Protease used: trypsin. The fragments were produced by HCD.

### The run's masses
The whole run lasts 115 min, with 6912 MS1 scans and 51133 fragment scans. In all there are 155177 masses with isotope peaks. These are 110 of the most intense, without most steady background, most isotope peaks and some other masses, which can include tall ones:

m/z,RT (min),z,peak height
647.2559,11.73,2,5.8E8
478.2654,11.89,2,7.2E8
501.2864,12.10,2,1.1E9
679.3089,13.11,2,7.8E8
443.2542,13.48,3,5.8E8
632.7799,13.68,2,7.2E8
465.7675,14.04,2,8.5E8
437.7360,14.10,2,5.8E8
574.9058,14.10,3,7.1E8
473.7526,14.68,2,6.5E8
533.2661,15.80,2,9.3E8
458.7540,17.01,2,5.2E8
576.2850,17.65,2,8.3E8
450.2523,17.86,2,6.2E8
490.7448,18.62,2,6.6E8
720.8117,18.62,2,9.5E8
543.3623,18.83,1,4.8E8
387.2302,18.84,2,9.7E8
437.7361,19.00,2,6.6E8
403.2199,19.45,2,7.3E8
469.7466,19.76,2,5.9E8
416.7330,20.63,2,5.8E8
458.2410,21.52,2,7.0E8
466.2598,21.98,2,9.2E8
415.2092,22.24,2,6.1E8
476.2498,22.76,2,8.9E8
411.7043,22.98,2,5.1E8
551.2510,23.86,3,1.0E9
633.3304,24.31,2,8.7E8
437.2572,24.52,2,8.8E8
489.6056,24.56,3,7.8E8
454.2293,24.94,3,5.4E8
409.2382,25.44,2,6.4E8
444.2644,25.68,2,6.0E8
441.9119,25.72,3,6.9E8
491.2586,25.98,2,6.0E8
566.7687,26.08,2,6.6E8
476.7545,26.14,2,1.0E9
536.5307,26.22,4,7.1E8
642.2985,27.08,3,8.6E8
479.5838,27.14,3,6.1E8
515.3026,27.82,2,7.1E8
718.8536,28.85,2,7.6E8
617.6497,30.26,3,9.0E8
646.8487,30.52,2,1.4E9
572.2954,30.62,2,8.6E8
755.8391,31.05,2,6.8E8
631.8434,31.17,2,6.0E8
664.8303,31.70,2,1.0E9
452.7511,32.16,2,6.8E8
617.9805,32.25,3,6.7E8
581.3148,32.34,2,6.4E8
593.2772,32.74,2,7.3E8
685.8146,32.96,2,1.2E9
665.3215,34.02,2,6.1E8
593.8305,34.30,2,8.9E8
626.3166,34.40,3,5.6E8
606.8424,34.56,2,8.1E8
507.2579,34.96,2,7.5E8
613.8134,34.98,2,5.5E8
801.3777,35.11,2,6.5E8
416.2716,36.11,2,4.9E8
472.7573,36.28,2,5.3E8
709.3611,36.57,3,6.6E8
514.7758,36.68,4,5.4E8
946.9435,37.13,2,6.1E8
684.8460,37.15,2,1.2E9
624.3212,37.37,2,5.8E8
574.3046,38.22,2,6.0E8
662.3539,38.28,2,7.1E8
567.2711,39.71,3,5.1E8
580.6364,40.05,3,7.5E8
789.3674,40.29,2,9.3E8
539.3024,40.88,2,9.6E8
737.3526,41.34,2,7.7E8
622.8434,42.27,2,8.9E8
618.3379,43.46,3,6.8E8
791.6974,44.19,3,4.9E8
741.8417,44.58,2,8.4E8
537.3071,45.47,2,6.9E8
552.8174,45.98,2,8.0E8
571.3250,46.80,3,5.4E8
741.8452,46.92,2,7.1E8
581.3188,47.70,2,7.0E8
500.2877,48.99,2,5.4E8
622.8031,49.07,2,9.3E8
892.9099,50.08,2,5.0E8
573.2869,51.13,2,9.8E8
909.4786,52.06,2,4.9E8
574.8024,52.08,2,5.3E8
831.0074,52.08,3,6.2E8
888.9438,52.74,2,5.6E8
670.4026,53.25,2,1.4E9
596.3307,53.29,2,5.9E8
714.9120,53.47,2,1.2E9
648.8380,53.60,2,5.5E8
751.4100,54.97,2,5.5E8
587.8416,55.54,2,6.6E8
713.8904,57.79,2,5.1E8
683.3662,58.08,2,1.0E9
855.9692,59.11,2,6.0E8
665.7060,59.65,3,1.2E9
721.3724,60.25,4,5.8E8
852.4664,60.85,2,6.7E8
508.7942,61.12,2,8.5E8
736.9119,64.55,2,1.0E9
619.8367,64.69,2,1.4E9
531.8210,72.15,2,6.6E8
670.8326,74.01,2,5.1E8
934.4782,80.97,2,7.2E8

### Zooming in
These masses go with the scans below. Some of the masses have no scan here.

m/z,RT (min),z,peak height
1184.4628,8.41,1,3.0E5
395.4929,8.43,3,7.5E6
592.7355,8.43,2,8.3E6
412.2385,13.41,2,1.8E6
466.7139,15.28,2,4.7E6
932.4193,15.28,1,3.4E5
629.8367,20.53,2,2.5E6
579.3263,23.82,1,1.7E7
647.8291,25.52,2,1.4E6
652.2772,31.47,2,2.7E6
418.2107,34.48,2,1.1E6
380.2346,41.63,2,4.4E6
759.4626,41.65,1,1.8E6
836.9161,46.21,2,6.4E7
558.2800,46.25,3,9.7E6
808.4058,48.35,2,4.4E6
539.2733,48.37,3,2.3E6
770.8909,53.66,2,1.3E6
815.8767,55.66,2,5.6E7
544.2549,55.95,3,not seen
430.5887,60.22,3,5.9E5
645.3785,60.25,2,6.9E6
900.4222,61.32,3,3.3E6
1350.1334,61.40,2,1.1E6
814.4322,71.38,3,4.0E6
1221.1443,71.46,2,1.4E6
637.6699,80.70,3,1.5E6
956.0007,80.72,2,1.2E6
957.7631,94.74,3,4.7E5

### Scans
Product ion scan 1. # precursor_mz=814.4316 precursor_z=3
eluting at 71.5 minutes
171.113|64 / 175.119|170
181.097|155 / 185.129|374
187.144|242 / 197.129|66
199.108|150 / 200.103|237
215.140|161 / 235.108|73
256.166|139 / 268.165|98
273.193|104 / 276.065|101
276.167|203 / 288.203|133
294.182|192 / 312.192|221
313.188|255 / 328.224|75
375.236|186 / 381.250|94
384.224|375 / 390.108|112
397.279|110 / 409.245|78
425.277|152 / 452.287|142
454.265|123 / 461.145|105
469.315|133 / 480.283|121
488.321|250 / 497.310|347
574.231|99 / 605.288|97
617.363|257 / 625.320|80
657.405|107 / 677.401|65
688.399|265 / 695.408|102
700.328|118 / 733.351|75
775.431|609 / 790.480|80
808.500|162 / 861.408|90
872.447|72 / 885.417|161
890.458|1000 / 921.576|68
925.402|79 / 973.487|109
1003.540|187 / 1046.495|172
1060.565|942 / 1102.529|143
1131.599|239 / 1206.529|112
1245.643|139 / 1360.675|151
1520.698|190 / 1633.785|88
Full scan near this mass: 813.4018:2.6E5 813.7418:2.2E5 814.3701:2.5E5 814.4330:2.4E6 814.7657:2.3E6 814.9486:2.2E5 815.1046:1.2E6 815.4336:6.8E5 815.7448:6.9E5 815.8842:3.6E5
Best candidate: ALAQLPTIIC(cam)DNAGLDSAELVTR (99%)
Peak labels:
171.113 GL internal
175.119 y1
181.097 PT-H2O internal
185.129 b2
187.144 TI-CO internal
197.129 TI-H2O internal
199.108 PT internal
200.103 AQ internal
215.140 TI internal
256.166 b3
276.065 C(cam)D internal
276.167 y2
294.182 LPT-H2O internal
312.192 LPT internal
313.188 LAQ internal
328.224 TII internal
375.236 y3
384.224 b4
390.108 C(cam)DN internal
425.277 LPTI internal
461.145 C(cam)DNA internal
469.315 a5
480.283 b5-NH3
488.321 y4
497.310 b5
617.363 y5
677.401 b7-H2O
688.399 y6
695.408 b7
775.431 y7
790.480 b8-H2O
808.500 b8
872.447 y8-H2O
890.458 y8
921.576 b9
1003.540 y9
1060.565 y10
1131.599 y11
1245.643 y12
1360.675 y13
1520.698 y14
1633.785 y15

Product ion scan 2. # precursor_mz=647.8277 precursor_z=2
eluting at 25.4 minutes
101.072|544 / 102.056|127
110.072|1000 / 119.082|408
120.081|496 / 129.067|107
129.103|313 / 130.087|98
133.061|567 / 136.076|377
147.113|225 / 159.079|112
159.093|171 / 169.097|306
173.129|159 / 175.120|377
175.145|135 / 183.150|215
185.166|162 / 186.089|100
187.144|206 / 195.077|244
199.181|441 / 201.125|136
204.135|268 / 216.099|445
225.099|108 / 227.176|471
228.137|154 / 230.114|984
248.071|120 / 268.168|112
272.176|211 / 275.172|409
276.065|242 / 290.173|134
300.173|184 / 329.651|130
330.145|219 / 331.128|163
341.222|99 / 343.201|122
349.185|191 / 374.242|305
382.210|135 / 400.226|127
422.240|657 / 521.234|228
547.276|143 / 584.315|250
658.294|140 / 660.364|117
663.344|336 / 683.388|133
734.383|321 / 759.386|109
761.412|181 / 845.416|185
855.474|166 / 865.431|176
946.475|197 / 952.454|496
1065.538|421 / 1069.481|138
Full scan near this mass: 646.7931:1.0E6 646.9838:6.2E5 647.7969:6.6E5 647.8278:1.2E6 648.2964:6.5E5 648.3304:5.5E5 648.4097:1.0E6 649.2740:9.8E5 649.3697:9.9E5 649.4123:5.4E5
Best candidate: TQLSMAGGVTSSR (99%)
Peak labels:
101.072 immonium Q
175.120 y1
186.089 AGG internal
230.114 b2
343.201 b3
349.185 y3
663.344 y7
734.383 y8
845.416 b9
865.431 y9
946.475 b10
952.454 y10
1065.538 y11

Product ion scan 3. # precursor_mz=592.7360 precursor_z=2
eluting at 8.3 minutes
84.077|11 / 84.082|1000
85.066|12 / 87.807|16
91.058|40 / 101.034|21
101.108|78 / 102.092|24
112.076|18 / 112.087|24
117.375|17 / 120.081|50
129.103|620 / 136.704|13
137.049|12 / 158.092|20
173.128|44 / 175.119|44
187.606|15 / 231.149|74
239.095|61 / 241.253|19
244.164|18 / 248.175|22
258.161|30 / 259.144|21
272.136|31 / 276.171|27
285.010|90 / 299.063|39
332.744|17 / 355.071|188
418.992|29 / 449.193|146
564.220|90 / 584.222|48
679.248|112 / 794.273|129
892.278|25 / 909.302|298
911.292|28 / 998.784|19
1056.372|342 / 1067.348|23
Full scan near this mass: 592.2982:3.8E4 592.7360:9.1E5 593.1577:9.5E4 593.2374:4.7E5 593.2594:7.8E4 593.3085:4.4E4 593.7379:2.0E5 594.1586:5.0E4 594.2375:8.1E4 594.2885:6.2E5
Best candidate: KFDDDDC(cam)NR (99%)
Peak labels:
84.082 immonium K-NH3
101.108 a1
112.087 immonium R-NH3
120.081 immonium F
158.092 y1-NH3
175.119 y1
248.175 a2
258.161 b2-H2O
259.144 b2-NH3
272.136 y2-NH3
276.171 b2
449.193 y3
564.220 y4
584.222 precursor-NH3++
679.248 y5
794.273 y6
892.278 y7-NH3
909.302 y7
1056.372 y8

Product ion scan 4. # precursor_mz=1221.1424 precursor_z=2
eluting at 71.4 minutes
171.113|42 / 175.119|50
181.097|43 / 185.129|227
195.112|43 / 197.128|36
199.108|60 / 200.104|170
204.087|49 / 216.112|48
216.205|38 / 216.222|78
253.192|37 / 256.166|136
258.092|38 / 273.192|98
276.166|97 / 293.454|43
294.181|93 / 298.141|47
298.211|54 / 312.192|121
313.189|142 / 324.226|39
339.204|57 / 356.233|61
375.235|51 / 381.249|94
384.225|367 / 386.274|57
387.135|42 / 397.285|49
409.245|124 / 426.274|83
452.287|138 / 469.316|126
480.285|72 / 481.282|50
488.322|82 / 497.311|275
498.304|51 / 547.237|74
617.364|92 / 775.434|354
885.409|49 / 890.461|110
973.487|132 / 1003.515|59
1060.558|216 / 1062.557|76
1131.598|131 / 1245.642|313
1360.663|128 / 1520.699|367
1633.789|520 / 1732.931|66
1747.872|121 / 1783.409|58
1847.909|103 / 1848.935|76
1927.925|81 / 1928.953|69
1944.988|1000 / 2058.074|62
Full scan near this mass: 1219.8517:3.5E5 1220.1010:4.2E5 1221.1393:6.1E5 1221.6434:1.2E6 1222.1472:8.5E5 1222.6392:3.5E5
The same neutral mass as scan 1, in a different charge state and at about the same time. Shared peaks include that scan's y7, y8, y10, y11, y12, y13, y14 and y15.
Best candidate: ALAQLPTIIC(cam)DNAGLDSAELVTR (99%)
Peak labels:
171.113 GL internal
175.119 y1
181.097 PT-H2O internal
185.129 b2
199.108 PT internal
200.104 AQ internal
256.166 b3
276.166 y2
294.181 LPT-H2O internal
312.192 LPT internal
313.189 LAQ internal
339.204 QLP internal
375.235 y3
384.225 b4
426.274 LAQL internal
469.316 a5
480.285 b5-NH3
488.322 y4
497.311 b5
617.364 y5
775.434 y7
890.461 y8
1060.558 y10
1131.598 y11
1245.642 y12
1360.663 y13
1520.699 y14
1633.789 y15
1847.909 y17
1927.925 y18-NH3
1944.988 y18
2058.074 y19

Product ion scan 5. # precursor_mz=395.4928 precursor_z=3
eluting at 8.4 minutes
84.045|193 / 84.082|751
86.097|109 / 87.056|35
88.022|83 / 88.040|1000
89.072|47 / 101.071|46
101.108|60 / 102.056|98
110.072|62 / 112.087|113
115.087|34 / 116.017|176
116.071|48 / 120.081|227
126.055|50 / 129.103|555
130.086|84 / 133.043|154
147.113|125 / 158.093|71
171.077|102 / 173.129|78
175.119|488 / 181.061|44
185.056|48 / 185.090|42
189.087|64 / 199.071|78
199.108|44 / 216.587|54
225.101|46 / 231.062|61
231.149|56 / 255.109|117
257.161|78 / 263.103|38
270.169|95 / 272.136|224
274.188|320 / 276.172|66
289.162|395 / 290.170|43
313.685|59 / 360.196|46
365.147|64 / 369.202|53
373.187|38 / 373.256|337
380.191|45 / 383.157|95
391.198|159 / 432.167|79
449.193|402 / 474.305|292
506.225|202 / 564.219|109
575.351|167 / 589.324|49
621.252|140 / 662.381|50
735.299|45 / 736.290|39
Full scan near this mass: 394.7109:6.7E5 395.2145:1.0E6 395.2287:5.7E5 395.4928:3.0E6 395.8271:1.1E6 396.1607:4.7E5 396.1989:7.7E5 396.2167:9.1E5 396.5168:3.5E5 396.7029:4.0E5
Same neutral mass as scan 3, in a different charge state and at about the same time. Recurring here: that scan's b2, y1, y3 and y4.
Best candidate: KFDDDDC(cam)NR (99%)
Peak labels:
84.082 immonium K-NH3
87.056 immonium N
88.040 immonium D
101.108 a1
112.087 immonium R-NH3
120.081 immonium F
133.043 immonium C(cam)
158.093 y1-NH3
175.119 y1
216.587 y3-NH3++
225.101 y3++
272.136 y2-NH3
276.172 b2
289.162 y2
373.187 b3-H2O
391.198 b3
432.167 y3-NH3
449.193 y3
506.225 b4
564.219 y4
621.252 b5
Probably mixed in: ESTTVVR [z=2] - y2 274.188, y3 373.256, y4 474.305, y5 575.351, y6 662.381

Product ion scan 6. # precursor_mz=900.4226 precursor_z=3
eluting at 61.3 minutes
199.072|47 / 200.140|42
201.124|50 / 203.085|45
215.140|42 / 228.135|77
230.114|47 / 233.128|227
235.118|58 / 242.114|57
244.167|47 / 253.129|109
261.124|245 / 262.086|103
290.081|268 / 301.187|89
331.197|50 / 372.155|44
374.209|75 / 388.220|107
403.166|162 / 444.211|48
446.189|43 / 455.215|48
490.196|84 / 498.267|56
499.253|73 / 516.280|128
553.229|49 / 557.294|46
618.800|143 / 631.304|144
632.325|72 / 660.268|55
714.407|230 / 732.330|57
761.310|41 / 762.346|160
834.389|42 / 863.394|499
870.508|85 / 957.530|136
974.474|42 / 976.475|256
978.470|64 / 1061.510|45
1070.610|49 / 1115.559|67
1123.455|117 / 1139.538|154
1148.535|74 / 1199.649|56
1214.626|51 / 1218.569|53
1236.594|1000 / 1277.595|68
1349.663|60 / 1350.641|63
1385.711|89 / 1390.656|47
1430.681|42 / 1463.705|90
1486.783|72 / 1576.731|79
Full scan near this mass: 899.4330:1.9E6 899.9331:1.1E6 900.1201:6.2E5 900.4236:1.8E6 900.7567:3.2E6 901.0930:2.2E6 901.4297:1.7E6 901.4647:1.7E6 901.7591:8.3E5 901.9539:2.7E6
Best candidate: C(cam)ELSSTTQTDINLPYITMDQSGPK (99%)
Peak labels:
200.140 IN-CO internal
201.124 LS internal
215.140 IT internal
228.135 IN internal
230.114 TQ internal
233.128 PY-CO internal
242.114 SGP internal
244.167 y2
261.124 PY internal
262.086 a2
290.081 b2
301.187 y3
374.209 LPY internal
388.220 y4
403.166 b3
444.211 TDIN internal
446.189 TQTD internal
490.196 b4
498.267 y5-H2O
499.253 y5-NH3
516.280 y5
618.800 y11++
631.304 y6
660.268 b6-H2O
761.310 b7-H2O
762.346 y7
863.394 y8
976.475 y9
1123.455 b10
1139.538 y10
1236.594 y11

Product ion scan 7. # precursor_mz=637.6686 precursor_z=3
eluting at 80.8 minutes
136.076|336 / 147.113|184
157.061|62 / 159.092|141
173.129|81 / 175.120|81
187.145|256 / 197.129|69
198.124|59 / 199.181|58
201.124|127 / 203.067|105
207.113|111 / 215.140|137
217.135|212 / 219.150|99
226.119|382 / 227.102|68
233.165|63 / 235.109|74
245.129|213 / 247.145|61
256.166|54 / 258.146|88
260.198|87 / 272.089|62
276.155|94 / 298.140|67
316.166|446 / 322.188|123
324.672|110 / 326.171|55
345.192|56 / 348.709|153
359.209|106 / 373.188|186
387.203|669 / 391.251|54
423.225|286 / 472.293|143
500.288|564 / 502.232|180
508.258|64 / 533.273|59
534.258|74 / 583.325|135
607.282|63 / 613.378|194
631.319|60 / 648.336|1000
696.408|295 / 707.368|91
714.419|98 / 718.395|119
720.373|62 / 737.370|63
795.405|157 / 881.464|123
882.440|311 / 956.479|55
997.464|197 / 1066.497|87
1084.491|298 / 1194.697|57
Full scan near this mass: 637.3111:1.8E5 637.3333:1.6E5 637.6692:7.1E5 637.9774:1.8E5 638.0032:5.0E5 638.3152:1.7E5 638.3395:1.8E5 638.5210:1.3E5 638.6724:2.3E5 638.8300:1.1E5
Best candidate: PFAAILTLSDSFPQFEK (99%)
Peak labels:
147.113 y1
173.129 LS-CO internal
187.145 LT-CO internal
197.129 LT-H2O internal
198.124 PQ-CO internal
201.124 LS internal
203.067 SD internal
207.113 SF-CO internal
215.140 LT internal
217.135 a2
226.119 PQ internal
235.109 SF internal
245.129 b2
256.166 AAI internal
258.146 y2-H2O
276.155 y2
316.166 b3
324.672 y5++
359.209 a4
373.188 FPQ internal
387.203 b4
423.225 y3
472.293 a5
500.288 b5
502.232 PQFE internal
533.273 y4-H2O
534.258 y4-NH3
613.378 b6
648.336 y5
696.408 b7-H2O
714.419 b7
795.405 y6
882.440 y7
997.464 y8
1084.491 y9

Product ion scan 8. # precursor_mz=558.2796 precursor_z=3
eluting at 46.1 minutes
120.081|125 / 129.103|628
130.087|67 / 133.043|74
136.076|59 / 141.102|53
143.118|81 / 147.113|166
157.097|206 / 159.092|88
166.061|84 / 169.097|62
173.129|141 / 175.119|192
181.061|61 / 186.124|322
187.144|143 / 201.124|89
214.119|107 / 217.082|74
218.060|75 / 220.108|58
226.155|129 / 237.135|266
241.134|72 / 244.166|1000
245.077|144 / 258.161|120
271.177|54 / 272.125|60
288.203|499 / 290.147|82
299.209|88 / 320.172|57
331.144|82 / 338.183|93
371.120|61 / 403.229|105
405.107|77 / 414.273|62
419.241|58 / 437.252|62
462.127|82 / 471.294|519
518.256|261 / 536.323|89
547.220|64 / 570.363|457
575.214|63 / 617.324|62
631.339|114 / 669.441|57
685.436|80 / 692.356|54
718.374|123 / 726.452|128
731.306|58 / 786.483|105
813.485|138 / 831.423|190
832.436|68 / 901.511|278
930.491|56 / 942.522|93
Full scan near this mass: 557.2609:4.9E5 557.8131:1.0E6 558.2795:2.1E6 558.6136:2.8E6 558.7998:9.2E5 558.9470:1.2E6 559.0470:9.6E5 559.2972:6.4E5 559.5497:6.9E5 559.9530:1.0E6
Best candidate: GVDEC(cam)GIESGVVGGIPK (99%)
Peak labels:
129.103 a2
130.087 y1-NH3
133.043 immonium C(cam)
147.113 y1
157.097 b2
214.119 VGG internal
226.155 y2-H2O
244.166 y2
272.125 b3
331.144 C(cam)GI internal
405.107 DEC(cam) internal
414.273 y4
462.127 DEC(cam)G internal
471.294 y5
570.363 y6
692.356 y14-H2O++
726.452 y8
731.306 b7
813.485 y9
942.522 y10

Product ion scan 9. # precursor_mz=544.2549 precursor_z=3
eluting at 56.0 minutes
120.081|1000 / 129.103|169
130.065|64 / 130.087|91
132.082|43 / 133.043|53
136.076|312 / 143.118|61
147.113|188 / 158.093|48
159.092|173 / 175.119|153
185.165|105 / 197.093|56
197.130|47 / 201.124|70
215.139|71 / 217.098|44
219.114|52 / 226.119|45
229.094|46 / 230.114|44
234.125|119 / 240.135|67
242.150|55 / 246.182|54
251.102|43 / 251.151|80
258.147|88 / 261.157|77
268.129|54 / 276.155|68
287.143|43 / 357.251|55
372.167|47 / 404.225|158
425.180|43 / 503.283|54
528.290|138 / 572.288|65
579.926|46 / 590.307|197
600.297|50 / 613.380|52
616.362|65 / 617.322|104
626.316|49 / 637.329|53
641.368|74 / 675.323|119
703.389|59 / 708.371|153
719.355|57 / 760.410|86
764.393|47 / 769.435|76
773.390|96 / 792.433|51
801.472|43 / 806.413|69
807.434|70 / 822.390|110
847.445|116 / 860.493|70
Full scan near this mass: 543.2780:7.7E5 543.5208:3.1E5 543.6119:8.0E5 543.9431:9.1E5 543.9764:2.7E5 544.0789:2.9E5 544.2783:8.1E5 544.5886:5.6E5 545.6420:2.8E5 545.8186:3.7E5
Best candidate: NFYQC(cam)ASGLWTQR (99%)
Peak labels:
120.081 immonium F
133.043 immonium C(cam)
136.076 immonium Y
158.093 y1-NH3
159.092 immonium W
175.119 y1
230.114 TQ internal
234.125 a2
240.135 SGL-H2O internal
258.147 SGL internal
287.143 y4-NH3++
404.225 y3
425.180 b3
572.288 y4-H2O
590.307 y4
703.389 y5
760.410 y6
847.445 y7

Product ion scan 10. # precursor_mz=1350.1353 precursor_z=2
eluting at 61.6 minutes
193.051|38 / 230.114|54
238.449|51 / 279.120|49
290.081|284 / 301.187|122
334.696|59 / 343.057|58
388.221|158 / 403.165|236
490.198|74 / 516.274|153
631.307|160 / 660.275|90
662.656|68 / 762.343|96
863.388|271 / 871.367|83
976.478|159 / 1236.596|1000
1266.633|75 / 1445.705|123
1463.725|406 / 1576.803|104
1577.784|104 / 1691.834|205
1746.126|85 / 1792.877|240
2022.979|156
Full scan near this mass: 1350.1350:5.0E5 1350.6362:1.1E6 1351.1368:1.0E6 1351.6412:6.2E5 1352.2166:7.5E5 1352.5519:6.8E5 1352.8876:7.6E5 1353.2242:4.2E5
Same neutral mass as scan 6, at another charge and at about the same time. The peaks in common include that scan's y3, y4, y5, y6, y7, y8, y9 and y11.
Best candidate: C(cam)ELSSTTQTDINLPYITMDQSGPK (99%)
Peak labels:
230.114 TQ internal
290.081 b2
301.187 y3
388.221 y4
403.165 b3
490.198 b4
516.274 y5
631.307 y6
762.343 y7
863.388 y8
976.478 y9
1236.596 y11
1445.705 y13-H2O
1463.725 y13
1576.803 y14
1691.834 y15
1792.877 y16

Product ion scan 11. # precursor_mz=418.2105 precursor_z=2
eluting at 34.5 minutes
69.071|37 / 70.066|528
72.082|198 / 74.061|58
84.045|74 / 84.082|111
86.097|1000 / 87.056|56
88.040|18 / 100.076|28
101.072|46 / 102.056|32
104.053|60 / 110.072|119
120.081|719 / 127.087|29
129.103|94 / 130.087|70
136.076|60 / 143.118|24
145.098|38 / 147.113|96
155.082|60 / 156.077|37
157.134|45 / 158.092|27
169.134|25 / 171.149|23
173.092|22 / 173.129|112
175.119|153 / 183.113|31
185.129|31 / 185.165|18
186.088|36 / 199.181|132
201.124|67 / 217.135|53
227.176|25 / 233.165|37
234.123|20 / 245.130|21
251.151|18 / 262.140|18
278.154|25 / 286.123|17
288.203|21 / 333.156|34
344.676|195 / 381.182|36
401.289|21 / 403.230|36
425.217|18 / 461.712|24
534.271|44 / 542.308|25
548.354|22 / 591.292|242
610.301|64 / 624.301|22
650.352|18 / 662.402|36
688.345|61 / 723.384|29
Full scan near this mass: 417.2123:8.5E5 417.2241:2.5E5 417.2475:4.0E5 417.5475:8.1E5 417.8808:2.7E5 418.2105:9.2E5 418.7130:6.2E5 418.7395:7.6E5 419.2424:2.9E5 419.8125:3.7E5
Best candidate: FPGMLDR (98%)
Peak labels:
70.066 immonium P
86.097 immonium L/I
88.040 immonium D
104.053 immonium M
120.081 immonium F
127.087 PG-CO internal
155.082 PG internal
158.092 y1-NH3
175.119 y1
217.135 a2
245.130 b2
286.123 PGM internal
344.676 y6++
403.230 y3
534.271 y4
591.292 y5
688.345 y6

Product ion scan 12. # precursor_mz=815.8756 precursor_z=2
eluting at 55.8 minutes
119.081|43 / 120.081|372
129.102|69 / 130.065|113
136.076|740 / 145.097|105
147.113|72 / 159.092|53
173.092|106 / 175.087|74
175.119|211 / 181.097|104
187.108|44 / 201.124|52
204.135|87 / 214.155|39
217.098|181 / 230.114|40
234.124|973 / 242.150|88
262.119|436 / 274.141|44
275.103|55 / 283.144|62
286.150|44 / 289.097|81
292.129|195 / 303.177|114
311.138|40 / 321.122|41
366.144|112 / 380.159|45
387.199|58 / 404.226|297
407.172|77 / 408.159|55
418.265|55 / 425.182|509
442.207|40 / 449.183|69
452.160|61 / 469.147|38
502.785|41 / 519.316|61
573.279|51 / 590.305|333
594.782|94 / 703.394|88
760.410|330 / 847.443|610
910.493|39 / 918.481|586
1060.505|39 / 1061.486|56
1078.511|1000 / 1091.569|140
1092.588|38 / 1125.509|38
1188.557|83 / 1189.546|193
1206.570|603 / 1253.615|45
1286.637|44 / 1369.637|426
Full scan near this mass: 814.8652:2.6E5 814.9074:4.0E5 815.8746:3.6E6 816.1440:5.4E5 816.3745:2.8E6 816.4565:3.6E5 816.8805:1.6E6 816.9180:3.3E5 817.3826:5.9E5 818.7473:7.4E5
Same neutral mass as scan 9, in a different charge state and at about the same time. Shared peaks include scan 9's b3, y1, y3, y4, y5, y6 and y7.
Best candidate: NFYQC(cam)ASGLWTQR (99%)
Peak labels:
120.081 immonium F
136.076 immonium Y
159.092 immonium W
175.119 y1
230.114 TQ internal
234.124 a2
262.119 b2
283.144 FY-CO internal
286.150 y2-NH3
289.097 QC(cam) internal
292.129 YQ internal
303.177 y2
311.138 FY internal
387.199 y3-NH3
404.226 y3
407.172 b3-H2O
408.159 b3-NH3
425.182 b3
452.160 YQC(cam) internal
573.279 y4-NH3
590.305 y4
594.782 y10-H2O++
703.394 y5
760.410 y6
847.443 y7
918.481 y8
1060.505 y9-H2O
1061.486 y9-NH3
1078.511 y9
1188.557 y10-H2O
1189.546 y10-NH3
1206.570 y10
1369.637 y11

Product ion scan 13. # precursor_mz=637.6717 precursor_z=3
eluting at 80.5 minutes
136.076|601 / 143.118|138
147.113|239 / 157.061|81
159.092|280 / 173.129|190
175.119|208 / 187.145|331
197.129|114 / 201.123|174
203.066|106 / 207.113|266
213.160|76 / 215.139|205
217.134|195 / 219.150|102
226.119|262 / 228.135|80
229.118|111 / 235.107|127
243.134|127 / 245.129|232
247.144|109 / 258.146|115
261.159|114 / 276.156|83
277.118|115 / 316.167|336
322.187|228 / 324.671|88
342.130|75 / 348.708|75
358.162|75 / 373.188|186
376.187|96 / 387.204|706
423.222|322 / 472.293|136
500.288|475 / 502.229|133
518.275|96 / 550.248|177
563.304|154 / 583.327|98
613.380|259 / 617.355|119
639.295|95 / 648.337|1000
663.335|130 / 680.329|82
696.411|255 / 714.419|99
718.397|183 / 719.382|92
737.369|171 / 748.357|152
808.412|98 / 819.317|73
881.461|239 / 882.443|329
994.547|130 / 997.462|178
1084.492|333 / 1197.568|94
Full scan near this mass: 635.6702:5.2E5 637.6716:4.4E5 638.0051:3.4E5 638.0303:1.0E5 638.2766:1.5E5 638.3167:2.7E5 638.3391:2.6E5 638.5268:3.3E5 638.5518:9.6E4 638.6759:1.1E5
Same precursor as scan 7 and at about the same time. Recurring here: that scan's y1, y2, y3, y5, y5++, y7, y8 and y9.
Best candidate: PFAAILTLSDSFPQFEK (99%)
Peak labels:
147.113 y1
173.129 LS-CO internal
187.145 LT-CO internal
197.129 LT-H2O internal
201.123 LS internal
203.066 SD internal
207.113 SF-CO internal
215.139 LT internal
217.134 a2
226.119 PQ internal
235.107 SF internal
245.129 b2
258.146 y2-H2O
276.156 y2
277.118 FE internal
316.167 b3
324.671 y5++
373.188 FPQ internal
387.204 b4
423.222 y3
472.293 a5
500.288 b5
502.229 PQFE internal
613.380 b6
648.337 y5
696.411 b7-H2O
714.419 b7
882.443 y7
997.462 y8
1084.492 y9
1197.568 y10

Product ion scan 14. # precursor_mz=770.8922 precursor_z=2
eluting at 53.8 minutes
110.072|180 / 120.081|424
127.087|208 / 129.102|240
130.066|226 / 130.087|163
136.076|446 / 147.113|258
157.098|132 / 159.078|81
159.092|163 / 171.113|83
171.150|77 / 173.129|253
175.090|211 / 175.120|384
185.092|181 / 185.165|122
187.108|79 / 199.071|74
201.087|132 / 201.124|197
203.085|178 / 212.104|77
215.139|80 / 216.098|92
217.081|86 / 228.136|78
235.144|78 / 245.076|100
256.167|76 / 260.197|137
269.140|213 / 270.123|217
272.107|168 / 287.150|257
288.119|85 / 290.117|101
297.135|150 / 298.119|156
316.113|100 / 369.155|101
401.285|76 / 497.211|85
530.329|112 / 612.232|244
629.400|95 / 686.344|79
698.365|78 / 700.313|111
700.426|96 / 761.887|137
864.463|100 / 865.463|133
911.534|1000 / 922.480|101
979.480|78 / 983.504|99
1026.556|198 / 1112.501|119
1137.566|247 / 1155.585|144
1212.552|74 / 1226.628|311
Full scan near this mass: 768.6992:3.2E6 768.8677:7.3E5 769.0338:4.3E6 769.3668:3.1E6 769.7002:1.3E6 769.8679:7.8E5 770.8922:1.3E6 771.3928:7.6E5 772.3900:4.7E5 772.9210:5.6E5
Best candidate: QWAEDPNAVELLR (99%)
Peak labels:
159.092 immonium W
175.120 y1
287.150 a2
297.135 b2-H2O
298.119 b2-NH3
316.113 AED internal
369.155 b3-NH3
401.285 y3
497.211 b4-H2O
530.329 y4
612.232 b5-H2O
629.400 y5
700.426 y6
761.887 precursor-H2O++
911.534 y8
1026.556 y9
1155.585 y10
1226.628 y11

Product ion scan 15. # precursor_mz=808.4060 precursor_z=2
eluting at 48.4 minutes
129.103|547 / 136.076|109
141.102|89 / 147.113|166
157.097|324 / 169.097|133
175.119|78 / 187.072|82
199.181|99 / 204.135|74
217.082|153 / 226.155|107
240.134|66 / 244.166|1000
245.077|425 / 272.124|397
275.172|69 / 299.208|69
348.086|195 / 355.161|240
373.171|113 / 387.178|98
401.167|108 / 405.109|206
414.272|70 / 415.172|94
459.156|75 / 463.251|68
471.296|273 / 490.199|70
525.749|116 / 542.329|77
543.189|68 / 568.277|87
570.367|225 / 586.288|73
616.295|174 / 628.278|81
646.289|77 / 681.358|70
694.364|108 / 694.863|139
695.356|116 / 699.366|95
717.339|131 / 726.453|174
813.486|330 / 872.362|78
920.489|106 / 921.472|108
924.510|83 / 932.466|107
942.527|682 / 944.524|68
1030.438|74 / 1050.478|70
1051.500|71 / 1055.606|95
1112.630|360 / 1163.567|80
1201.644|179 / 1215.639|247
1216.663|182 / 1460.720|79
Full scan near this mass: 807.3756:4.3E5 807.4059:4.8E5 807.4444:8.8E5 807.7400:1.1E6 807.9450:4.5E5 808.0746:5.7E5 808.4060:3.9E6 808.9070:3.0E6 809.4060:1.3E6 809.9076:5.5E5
Compared with scan 8, this peptide measures about 57.02 Da lighter. Shared peaks include scan 8's y1, y2, y4, y5, y6, y8, y9 and y10.
Best candidate: GVDECGIESGVVGGIPK (99%)
Peak labels:
129.103 a2
147.113 y1
157.097 b2
217.082 ES internal
226.155 y2-H2O
244.166 y2
245.077 DE internal
272.124 b3
348.086 DEC internal
373.171 a4
401.167 b4
405.109 DECG internal
414.272 y4
463.251 y10-NH3++
471.296 y5
543.189 b6-H2O
570.367 y6
726.453 y8
813.486 y9
924.510 y10-H2O
942.527 y10
1055.606 y11
1112.630 y12
1215.639 y13

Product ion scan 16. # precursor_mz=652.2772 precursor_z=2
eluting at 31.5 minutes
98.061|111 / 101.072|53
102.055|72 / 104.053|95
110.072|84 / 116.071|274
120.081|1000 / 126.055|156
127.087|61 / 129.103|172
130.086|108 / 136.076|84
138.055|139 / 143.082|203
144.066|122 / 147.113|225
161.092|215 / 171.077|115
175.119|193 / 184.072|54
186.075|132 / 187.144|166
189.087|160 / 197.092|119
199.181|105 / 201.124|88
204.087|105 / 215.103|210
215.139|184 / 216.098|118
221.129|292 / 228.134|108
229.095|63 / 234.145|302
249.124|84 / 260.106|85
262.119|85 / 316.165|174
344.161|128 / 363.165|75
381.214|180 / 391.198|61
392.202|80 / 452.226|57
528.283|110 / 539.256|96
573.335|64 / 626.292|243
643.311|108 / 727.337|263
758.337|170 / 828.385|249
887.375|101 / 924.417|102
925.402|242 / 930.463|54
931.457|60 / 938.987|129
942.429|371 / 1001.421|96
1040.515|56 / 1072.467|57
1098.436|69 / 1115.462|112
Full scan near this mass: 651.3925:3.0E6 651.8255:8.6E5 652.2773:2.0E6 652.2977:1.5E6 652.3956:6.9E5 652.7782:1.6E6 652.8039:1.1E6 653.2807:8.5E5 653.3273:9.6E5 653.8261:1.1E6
Best candidate: STNNEDDFFSK (99%)
Peak labels:
102.055 immonium E
120.081 immonium F
129.103 y1-H2O
130.086 y1-NH3
147.113 y1
161.092 a2
171.077 b2-H2O
189.087 b2
234.145 y2
381.214 y3
528.283 y4
643.311 y5
758.337 y6
887.375 y7
1001.421 y8
1098.436 y9-NH3
1115.462 y9

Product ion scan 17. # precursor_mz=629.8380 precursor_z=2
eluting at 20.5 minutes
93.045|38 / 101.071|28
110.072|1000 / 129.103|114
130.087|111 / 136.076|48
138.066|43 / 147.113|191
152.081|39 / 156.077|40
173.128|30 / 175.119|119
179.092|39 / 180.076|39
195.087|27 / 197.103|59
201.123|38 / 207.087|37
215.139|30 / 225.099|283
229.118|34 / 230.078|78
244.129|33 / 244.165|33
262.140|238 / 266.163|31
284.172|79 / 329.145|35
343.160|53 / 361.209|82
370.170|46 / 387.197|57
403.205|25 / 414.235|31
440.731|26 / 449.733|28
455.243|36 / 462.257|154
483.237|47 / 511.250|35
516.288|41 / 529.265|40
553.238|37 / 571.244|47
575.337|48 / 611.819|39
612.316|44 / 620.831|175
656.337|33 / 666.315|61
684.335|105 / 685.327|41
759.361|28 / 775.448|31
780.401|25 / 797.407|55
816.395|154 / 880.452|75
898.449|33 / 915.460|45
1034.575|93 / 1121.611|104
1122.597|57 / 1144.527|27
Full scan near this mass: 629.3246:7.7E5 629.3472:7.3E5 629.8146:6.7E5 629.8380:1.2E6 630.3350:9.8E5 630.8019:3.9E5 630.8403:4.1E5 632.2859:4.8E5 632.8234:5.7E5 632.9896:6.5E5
Best candidate: HSSTASLITVDK (99%)
Peak labels:
110.072 immonium H
129.103 y1-H2O
130.087 y1-NH3
147.113 y1
173.128 SL-CO internal
197.103 a2
201.123 SL internal
207.087 b2-H2O
215.139 IT internal
225.099 b2
244.129 y2-H2O
262.140 y2
361.209 y3
440.731 b9-H2O++
449.733 b9++
462.257 y4
553.238 b6-H2O
571.244 b6
575.337 y5
620.831 precursor-H2O++
656.337 a7
666.315 b7-H2O
684.335 b7
775.448 y7
797.407 b8
880.452 b9-H2O
898.449 b9
1034.575 y10
1121.611 y11

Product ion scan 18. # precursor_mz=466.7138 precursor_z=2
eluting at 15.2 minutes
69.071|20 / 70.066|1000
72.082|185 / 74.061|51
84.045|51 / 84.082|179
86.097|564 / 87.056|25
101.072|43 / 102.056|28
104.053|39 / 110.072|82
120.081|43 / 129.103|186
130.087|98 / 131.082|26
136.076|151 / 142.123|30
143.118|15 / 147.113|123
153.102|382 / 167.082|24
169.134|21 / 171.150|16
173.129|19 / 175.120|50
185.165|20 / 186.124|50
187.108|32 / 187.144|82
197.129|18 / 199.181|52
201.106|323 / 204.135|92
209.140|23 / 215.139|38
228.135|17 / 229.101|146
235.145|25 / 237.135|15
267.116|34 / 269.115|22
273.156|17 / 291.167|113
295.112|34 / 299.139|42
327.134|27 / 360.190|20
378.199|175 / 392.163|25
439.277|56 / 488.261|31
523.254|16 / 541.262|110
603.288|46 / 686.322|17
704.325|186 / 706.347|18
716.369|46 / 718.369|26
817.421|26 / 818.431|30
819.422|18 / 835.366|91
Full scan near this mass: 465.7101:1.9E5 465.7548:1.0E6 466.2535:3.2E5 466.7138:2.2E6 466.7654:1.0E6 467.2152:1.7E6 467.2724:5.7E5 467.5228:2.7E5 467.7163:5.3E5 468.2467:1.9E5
Best candidate: PMYYSSGK (99%)
Peak labels:
70.066 immonium P
84.082 immonium K-NH3
104.053 immonium M
129.103 y1-H2O
130.087 y1-NH3
136.076 immonium Y
147.113 y1
186.124 y2-H2O
187.108 y2-NH3
201.106 a2
204.135 y2
229.101 b2
267.116 MY-CO internal
273.156 y3-H2O
291.167 y3
295.112 MY internal
299.139 YY-CO internal
327.134 YY internal
360.190 y4-H2O
378.199 y4
392.163 b3
523.254 y5-H2O
541.262 y5
686.322 y6-H2O
704.325 y6
835.366 y7

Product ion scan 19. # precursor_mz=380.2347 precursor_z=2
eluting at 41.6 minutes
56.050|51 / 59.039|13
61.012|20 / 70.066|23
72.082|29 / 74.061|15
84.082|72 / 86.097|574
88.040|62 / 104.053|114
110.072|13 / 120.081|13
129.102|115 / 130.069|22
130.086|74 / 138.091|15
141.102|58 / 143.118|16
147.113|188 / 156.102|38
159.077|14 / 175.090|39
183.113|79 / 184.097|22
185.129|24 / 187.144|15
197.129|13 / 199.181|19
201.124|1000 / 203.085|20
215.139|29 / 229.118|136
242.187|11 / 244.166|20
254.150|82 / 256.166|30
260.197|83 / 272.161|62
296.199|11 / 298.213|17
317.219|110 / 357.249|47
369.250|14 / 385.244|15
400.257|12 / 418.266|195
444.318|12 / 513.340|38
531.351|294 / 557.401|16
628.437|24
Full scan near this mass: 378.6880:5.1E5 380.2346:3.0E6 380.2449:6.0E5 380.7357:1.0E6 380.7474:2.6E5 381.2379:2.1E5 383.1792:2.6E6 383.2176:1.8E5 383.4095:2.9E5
Best candidate: DLLTGLK (99%)
Peak labels:
74.061 immonium T
84.082 immonium K-NH3
86.097 immonium L/I
88.040 a1
129.102 y1-H2O
130.086 y1-NH3
147.113 y1
159.077 TG internal
187.144 LT-CO internal
197.129 LT-H2O internal
201.124 a2
215.139 LT internal
229.118 b2
242.187 y2-H2O
254.150 LTG-H2O internal
260.197 y2
272.161 LTG internal
317.219 y3
385.244 LLTG internal
400.257 y4-H2O
418.266 y4
513.340 y5-H2O
531.351 y5

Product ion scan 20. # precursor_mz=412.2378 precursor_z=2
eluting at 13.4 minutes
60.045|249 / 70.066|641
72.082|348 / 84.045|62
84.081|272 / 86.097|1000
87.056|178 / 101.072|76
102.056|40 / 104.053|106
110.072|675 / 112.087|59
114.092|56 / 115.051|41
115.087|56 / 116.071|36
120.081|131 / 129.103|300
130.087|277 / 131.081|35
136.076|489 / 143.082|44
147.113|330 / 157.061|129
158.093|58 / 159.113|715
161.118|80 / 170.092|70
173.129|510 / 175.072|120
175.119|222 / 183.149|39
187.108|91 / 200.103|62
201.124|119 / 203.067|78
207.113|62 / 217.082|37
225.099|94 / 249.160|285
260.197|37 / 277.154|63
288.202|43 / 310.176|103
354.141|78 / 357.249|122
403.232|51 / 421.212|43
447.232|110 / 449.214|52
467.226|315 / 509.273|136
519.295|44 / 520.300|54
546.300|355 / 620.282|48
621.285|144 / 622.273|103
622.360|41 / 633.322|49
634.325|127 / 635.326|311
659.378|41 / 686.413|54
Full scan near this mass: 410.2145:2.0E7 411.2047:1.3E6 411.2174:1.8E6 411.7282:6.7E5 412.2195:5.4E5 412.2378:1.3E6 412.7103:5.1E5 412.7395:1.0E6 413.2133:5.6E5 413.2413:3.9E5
Best candidate: HSELPLK (99%)
Peak labels:
60.045 immonium S
70.066 immonium P
84.045 immonium E-H2O
84.081 immonium K-NH3
86.097 immonium L/I
102.056 immonium E
110.072 immonium H
129.103 y1-H2O
130.087 y1-NH3
147.113 y1
225.099 b2
260.197 y2
354.141 b3
357.249 y3
403.232 precursor-H2O++
449.214 b4-H2O
467.226 b4
686.413 y6

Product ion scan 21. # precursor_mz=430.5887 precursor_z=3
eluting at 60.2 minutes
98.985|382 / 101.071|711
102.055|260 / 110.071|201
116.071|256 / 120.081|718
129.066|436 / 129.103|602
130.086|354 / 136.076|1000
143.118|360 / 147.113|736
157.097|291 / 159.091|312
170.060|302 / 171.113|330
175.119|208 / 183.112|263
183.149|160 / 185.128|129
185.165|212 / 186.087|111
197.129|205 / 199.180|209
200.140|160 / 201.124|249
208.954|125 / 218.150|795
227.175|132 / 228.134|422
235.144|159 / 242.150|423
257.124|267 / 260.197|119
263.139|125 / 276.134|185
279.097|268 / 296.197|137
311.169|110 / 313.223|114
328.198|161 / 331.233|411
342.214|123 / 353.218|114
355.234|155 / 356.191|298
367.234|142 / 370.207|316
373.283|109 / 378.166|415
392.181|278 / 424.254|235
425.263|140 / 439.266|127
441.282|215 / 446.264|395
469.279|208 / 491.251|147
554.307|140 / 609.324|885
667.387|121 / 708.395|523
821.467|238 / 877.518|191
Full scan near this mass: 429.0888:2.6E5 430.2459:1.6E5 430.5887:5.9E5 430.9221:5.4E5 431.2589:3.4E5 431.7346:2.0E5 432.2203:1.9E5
Best candidate: GAVGALLVYDIAK (99%)
Peak labels:
101.071 a2
129.066 b2
129.103 y1-H2O
130.086 y1-NH3
136.076 immonium Y
143.118 AV-CO internal
147.113 y1
157.097 VG internal
171.113 AV internal
185.128 AL internal
199.180 LL-CO internal
200.140 a3
201.124 y2-NH3
218.150 y2
227.175 LL internal
228.134 b3
235.144 VY-CO internal
242.150 GAL internal
263.139 VY internal
279.097 YD internal
313.223 y3-H2O
328.198 a5
331.233 y3
355.234 GALL internal
356.191 b5
378.166 VYD internal
392.181 YDI internal
441.282 a6
446.264 y4
469.279 b6
491.251 LVYD internal
609.324 y5
708.395 y6
821.467 y7

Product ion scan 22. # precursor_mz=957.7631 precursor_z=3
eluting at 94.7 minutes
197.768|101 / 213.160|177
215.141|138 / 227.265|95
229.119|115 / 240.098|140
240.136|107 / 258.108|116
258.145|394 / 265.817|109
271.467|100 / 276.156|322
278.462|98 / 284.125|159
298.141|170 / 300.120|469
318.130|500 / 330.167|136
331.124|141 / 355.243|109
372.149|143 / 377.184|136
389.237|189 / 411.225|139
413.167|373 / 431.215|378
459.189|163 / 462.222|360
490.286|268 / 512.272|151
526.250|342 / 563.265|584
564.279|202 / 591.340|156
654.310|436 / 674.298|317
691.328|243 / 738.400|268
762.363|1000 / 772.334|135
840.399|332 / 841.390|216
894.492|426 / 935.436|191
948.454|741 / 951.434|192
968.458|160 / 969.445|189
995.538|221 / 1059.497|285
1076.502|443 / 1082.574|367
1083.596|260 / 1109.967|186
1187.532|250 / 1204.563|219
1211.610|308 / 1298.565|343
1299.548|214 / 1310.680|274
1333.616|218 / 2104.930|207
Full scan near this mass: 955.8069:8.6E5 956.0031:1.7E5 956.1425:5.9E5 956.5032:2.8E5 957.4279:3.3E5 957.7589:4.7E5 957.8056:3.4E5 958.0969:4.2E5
Best candidate: unknown
Several fragments fit a peptide of similar m/z: DPAEIQWGASGADYVVESTGVFTTIEK [z=3] - y2 276.156, b3 284.125, y3 389.237, b4 413.167, y4 490.286, b5 526.250, b6 654.310, y6 738.400, y8 894.492, y9 995.538, y10 1082.574, y11 1211.610, b13 1298.565, y12 1310.680

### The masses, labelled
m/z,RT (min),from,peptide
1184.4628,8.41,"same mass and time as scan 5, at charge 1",KFDDDDC(cam)NR
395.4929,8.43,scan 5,KFDDDDC(cam)NR
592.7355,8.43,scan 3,KFDDDDC(cam)NR
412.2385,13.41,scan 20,HSELPLK
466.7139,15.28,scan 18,PMYYSSGK
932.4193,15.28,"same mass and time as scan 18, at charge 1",PMYYSSGK
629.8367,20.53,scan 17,HSSTASLITVDK
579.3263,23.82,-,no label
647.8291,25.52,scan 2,TQLSMAGGVTSSR
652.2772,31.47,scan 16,STNNEDDFFSK
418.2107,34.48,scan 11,FPGMLDR
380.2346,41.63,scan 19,DLLTGLK
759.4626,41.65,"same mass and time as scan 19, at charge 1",DLLTGLK
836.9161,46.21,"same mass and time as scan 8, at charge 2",GVDEC(cam)GIESGVVGGIPK
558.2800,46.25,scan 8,GVDEC(cam)GIESGVVGGIPK
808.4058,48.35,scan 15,GVDECGIESGVVGGIPK
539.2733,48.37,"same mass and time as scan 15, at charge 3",GVDECGIESGVVGGIPK
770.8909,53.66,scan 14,QWAEDPNAVELLR
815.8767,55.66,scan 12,NFYQC(cam)ASGLWTQR
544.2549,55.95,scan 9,NFYQC(cam)ASGLWTQR
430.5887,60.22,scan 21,GAVGALLVYDIAK
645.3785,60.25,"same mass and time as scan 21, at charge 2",GAVGALLVYDIAK
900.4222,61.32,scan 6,C(cam)ELSSTTQTDINLPYITMDQSGPK
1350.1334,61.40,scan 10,C(cam)ELSSTTQTDINLPYITMDQSGPK
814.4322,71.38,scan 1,ALAQLPTIIC(cam)DNAGLDSAELVTR
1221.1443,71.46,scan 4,ALAQLPTIIC(cam)DNAGLDSAELVTR
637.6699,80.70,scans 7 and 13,PFAAILTLSDSFPQFEK
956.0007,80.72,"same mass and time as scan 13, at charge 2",PFAAILTLSDSFPQFEK
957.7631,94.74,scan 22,no label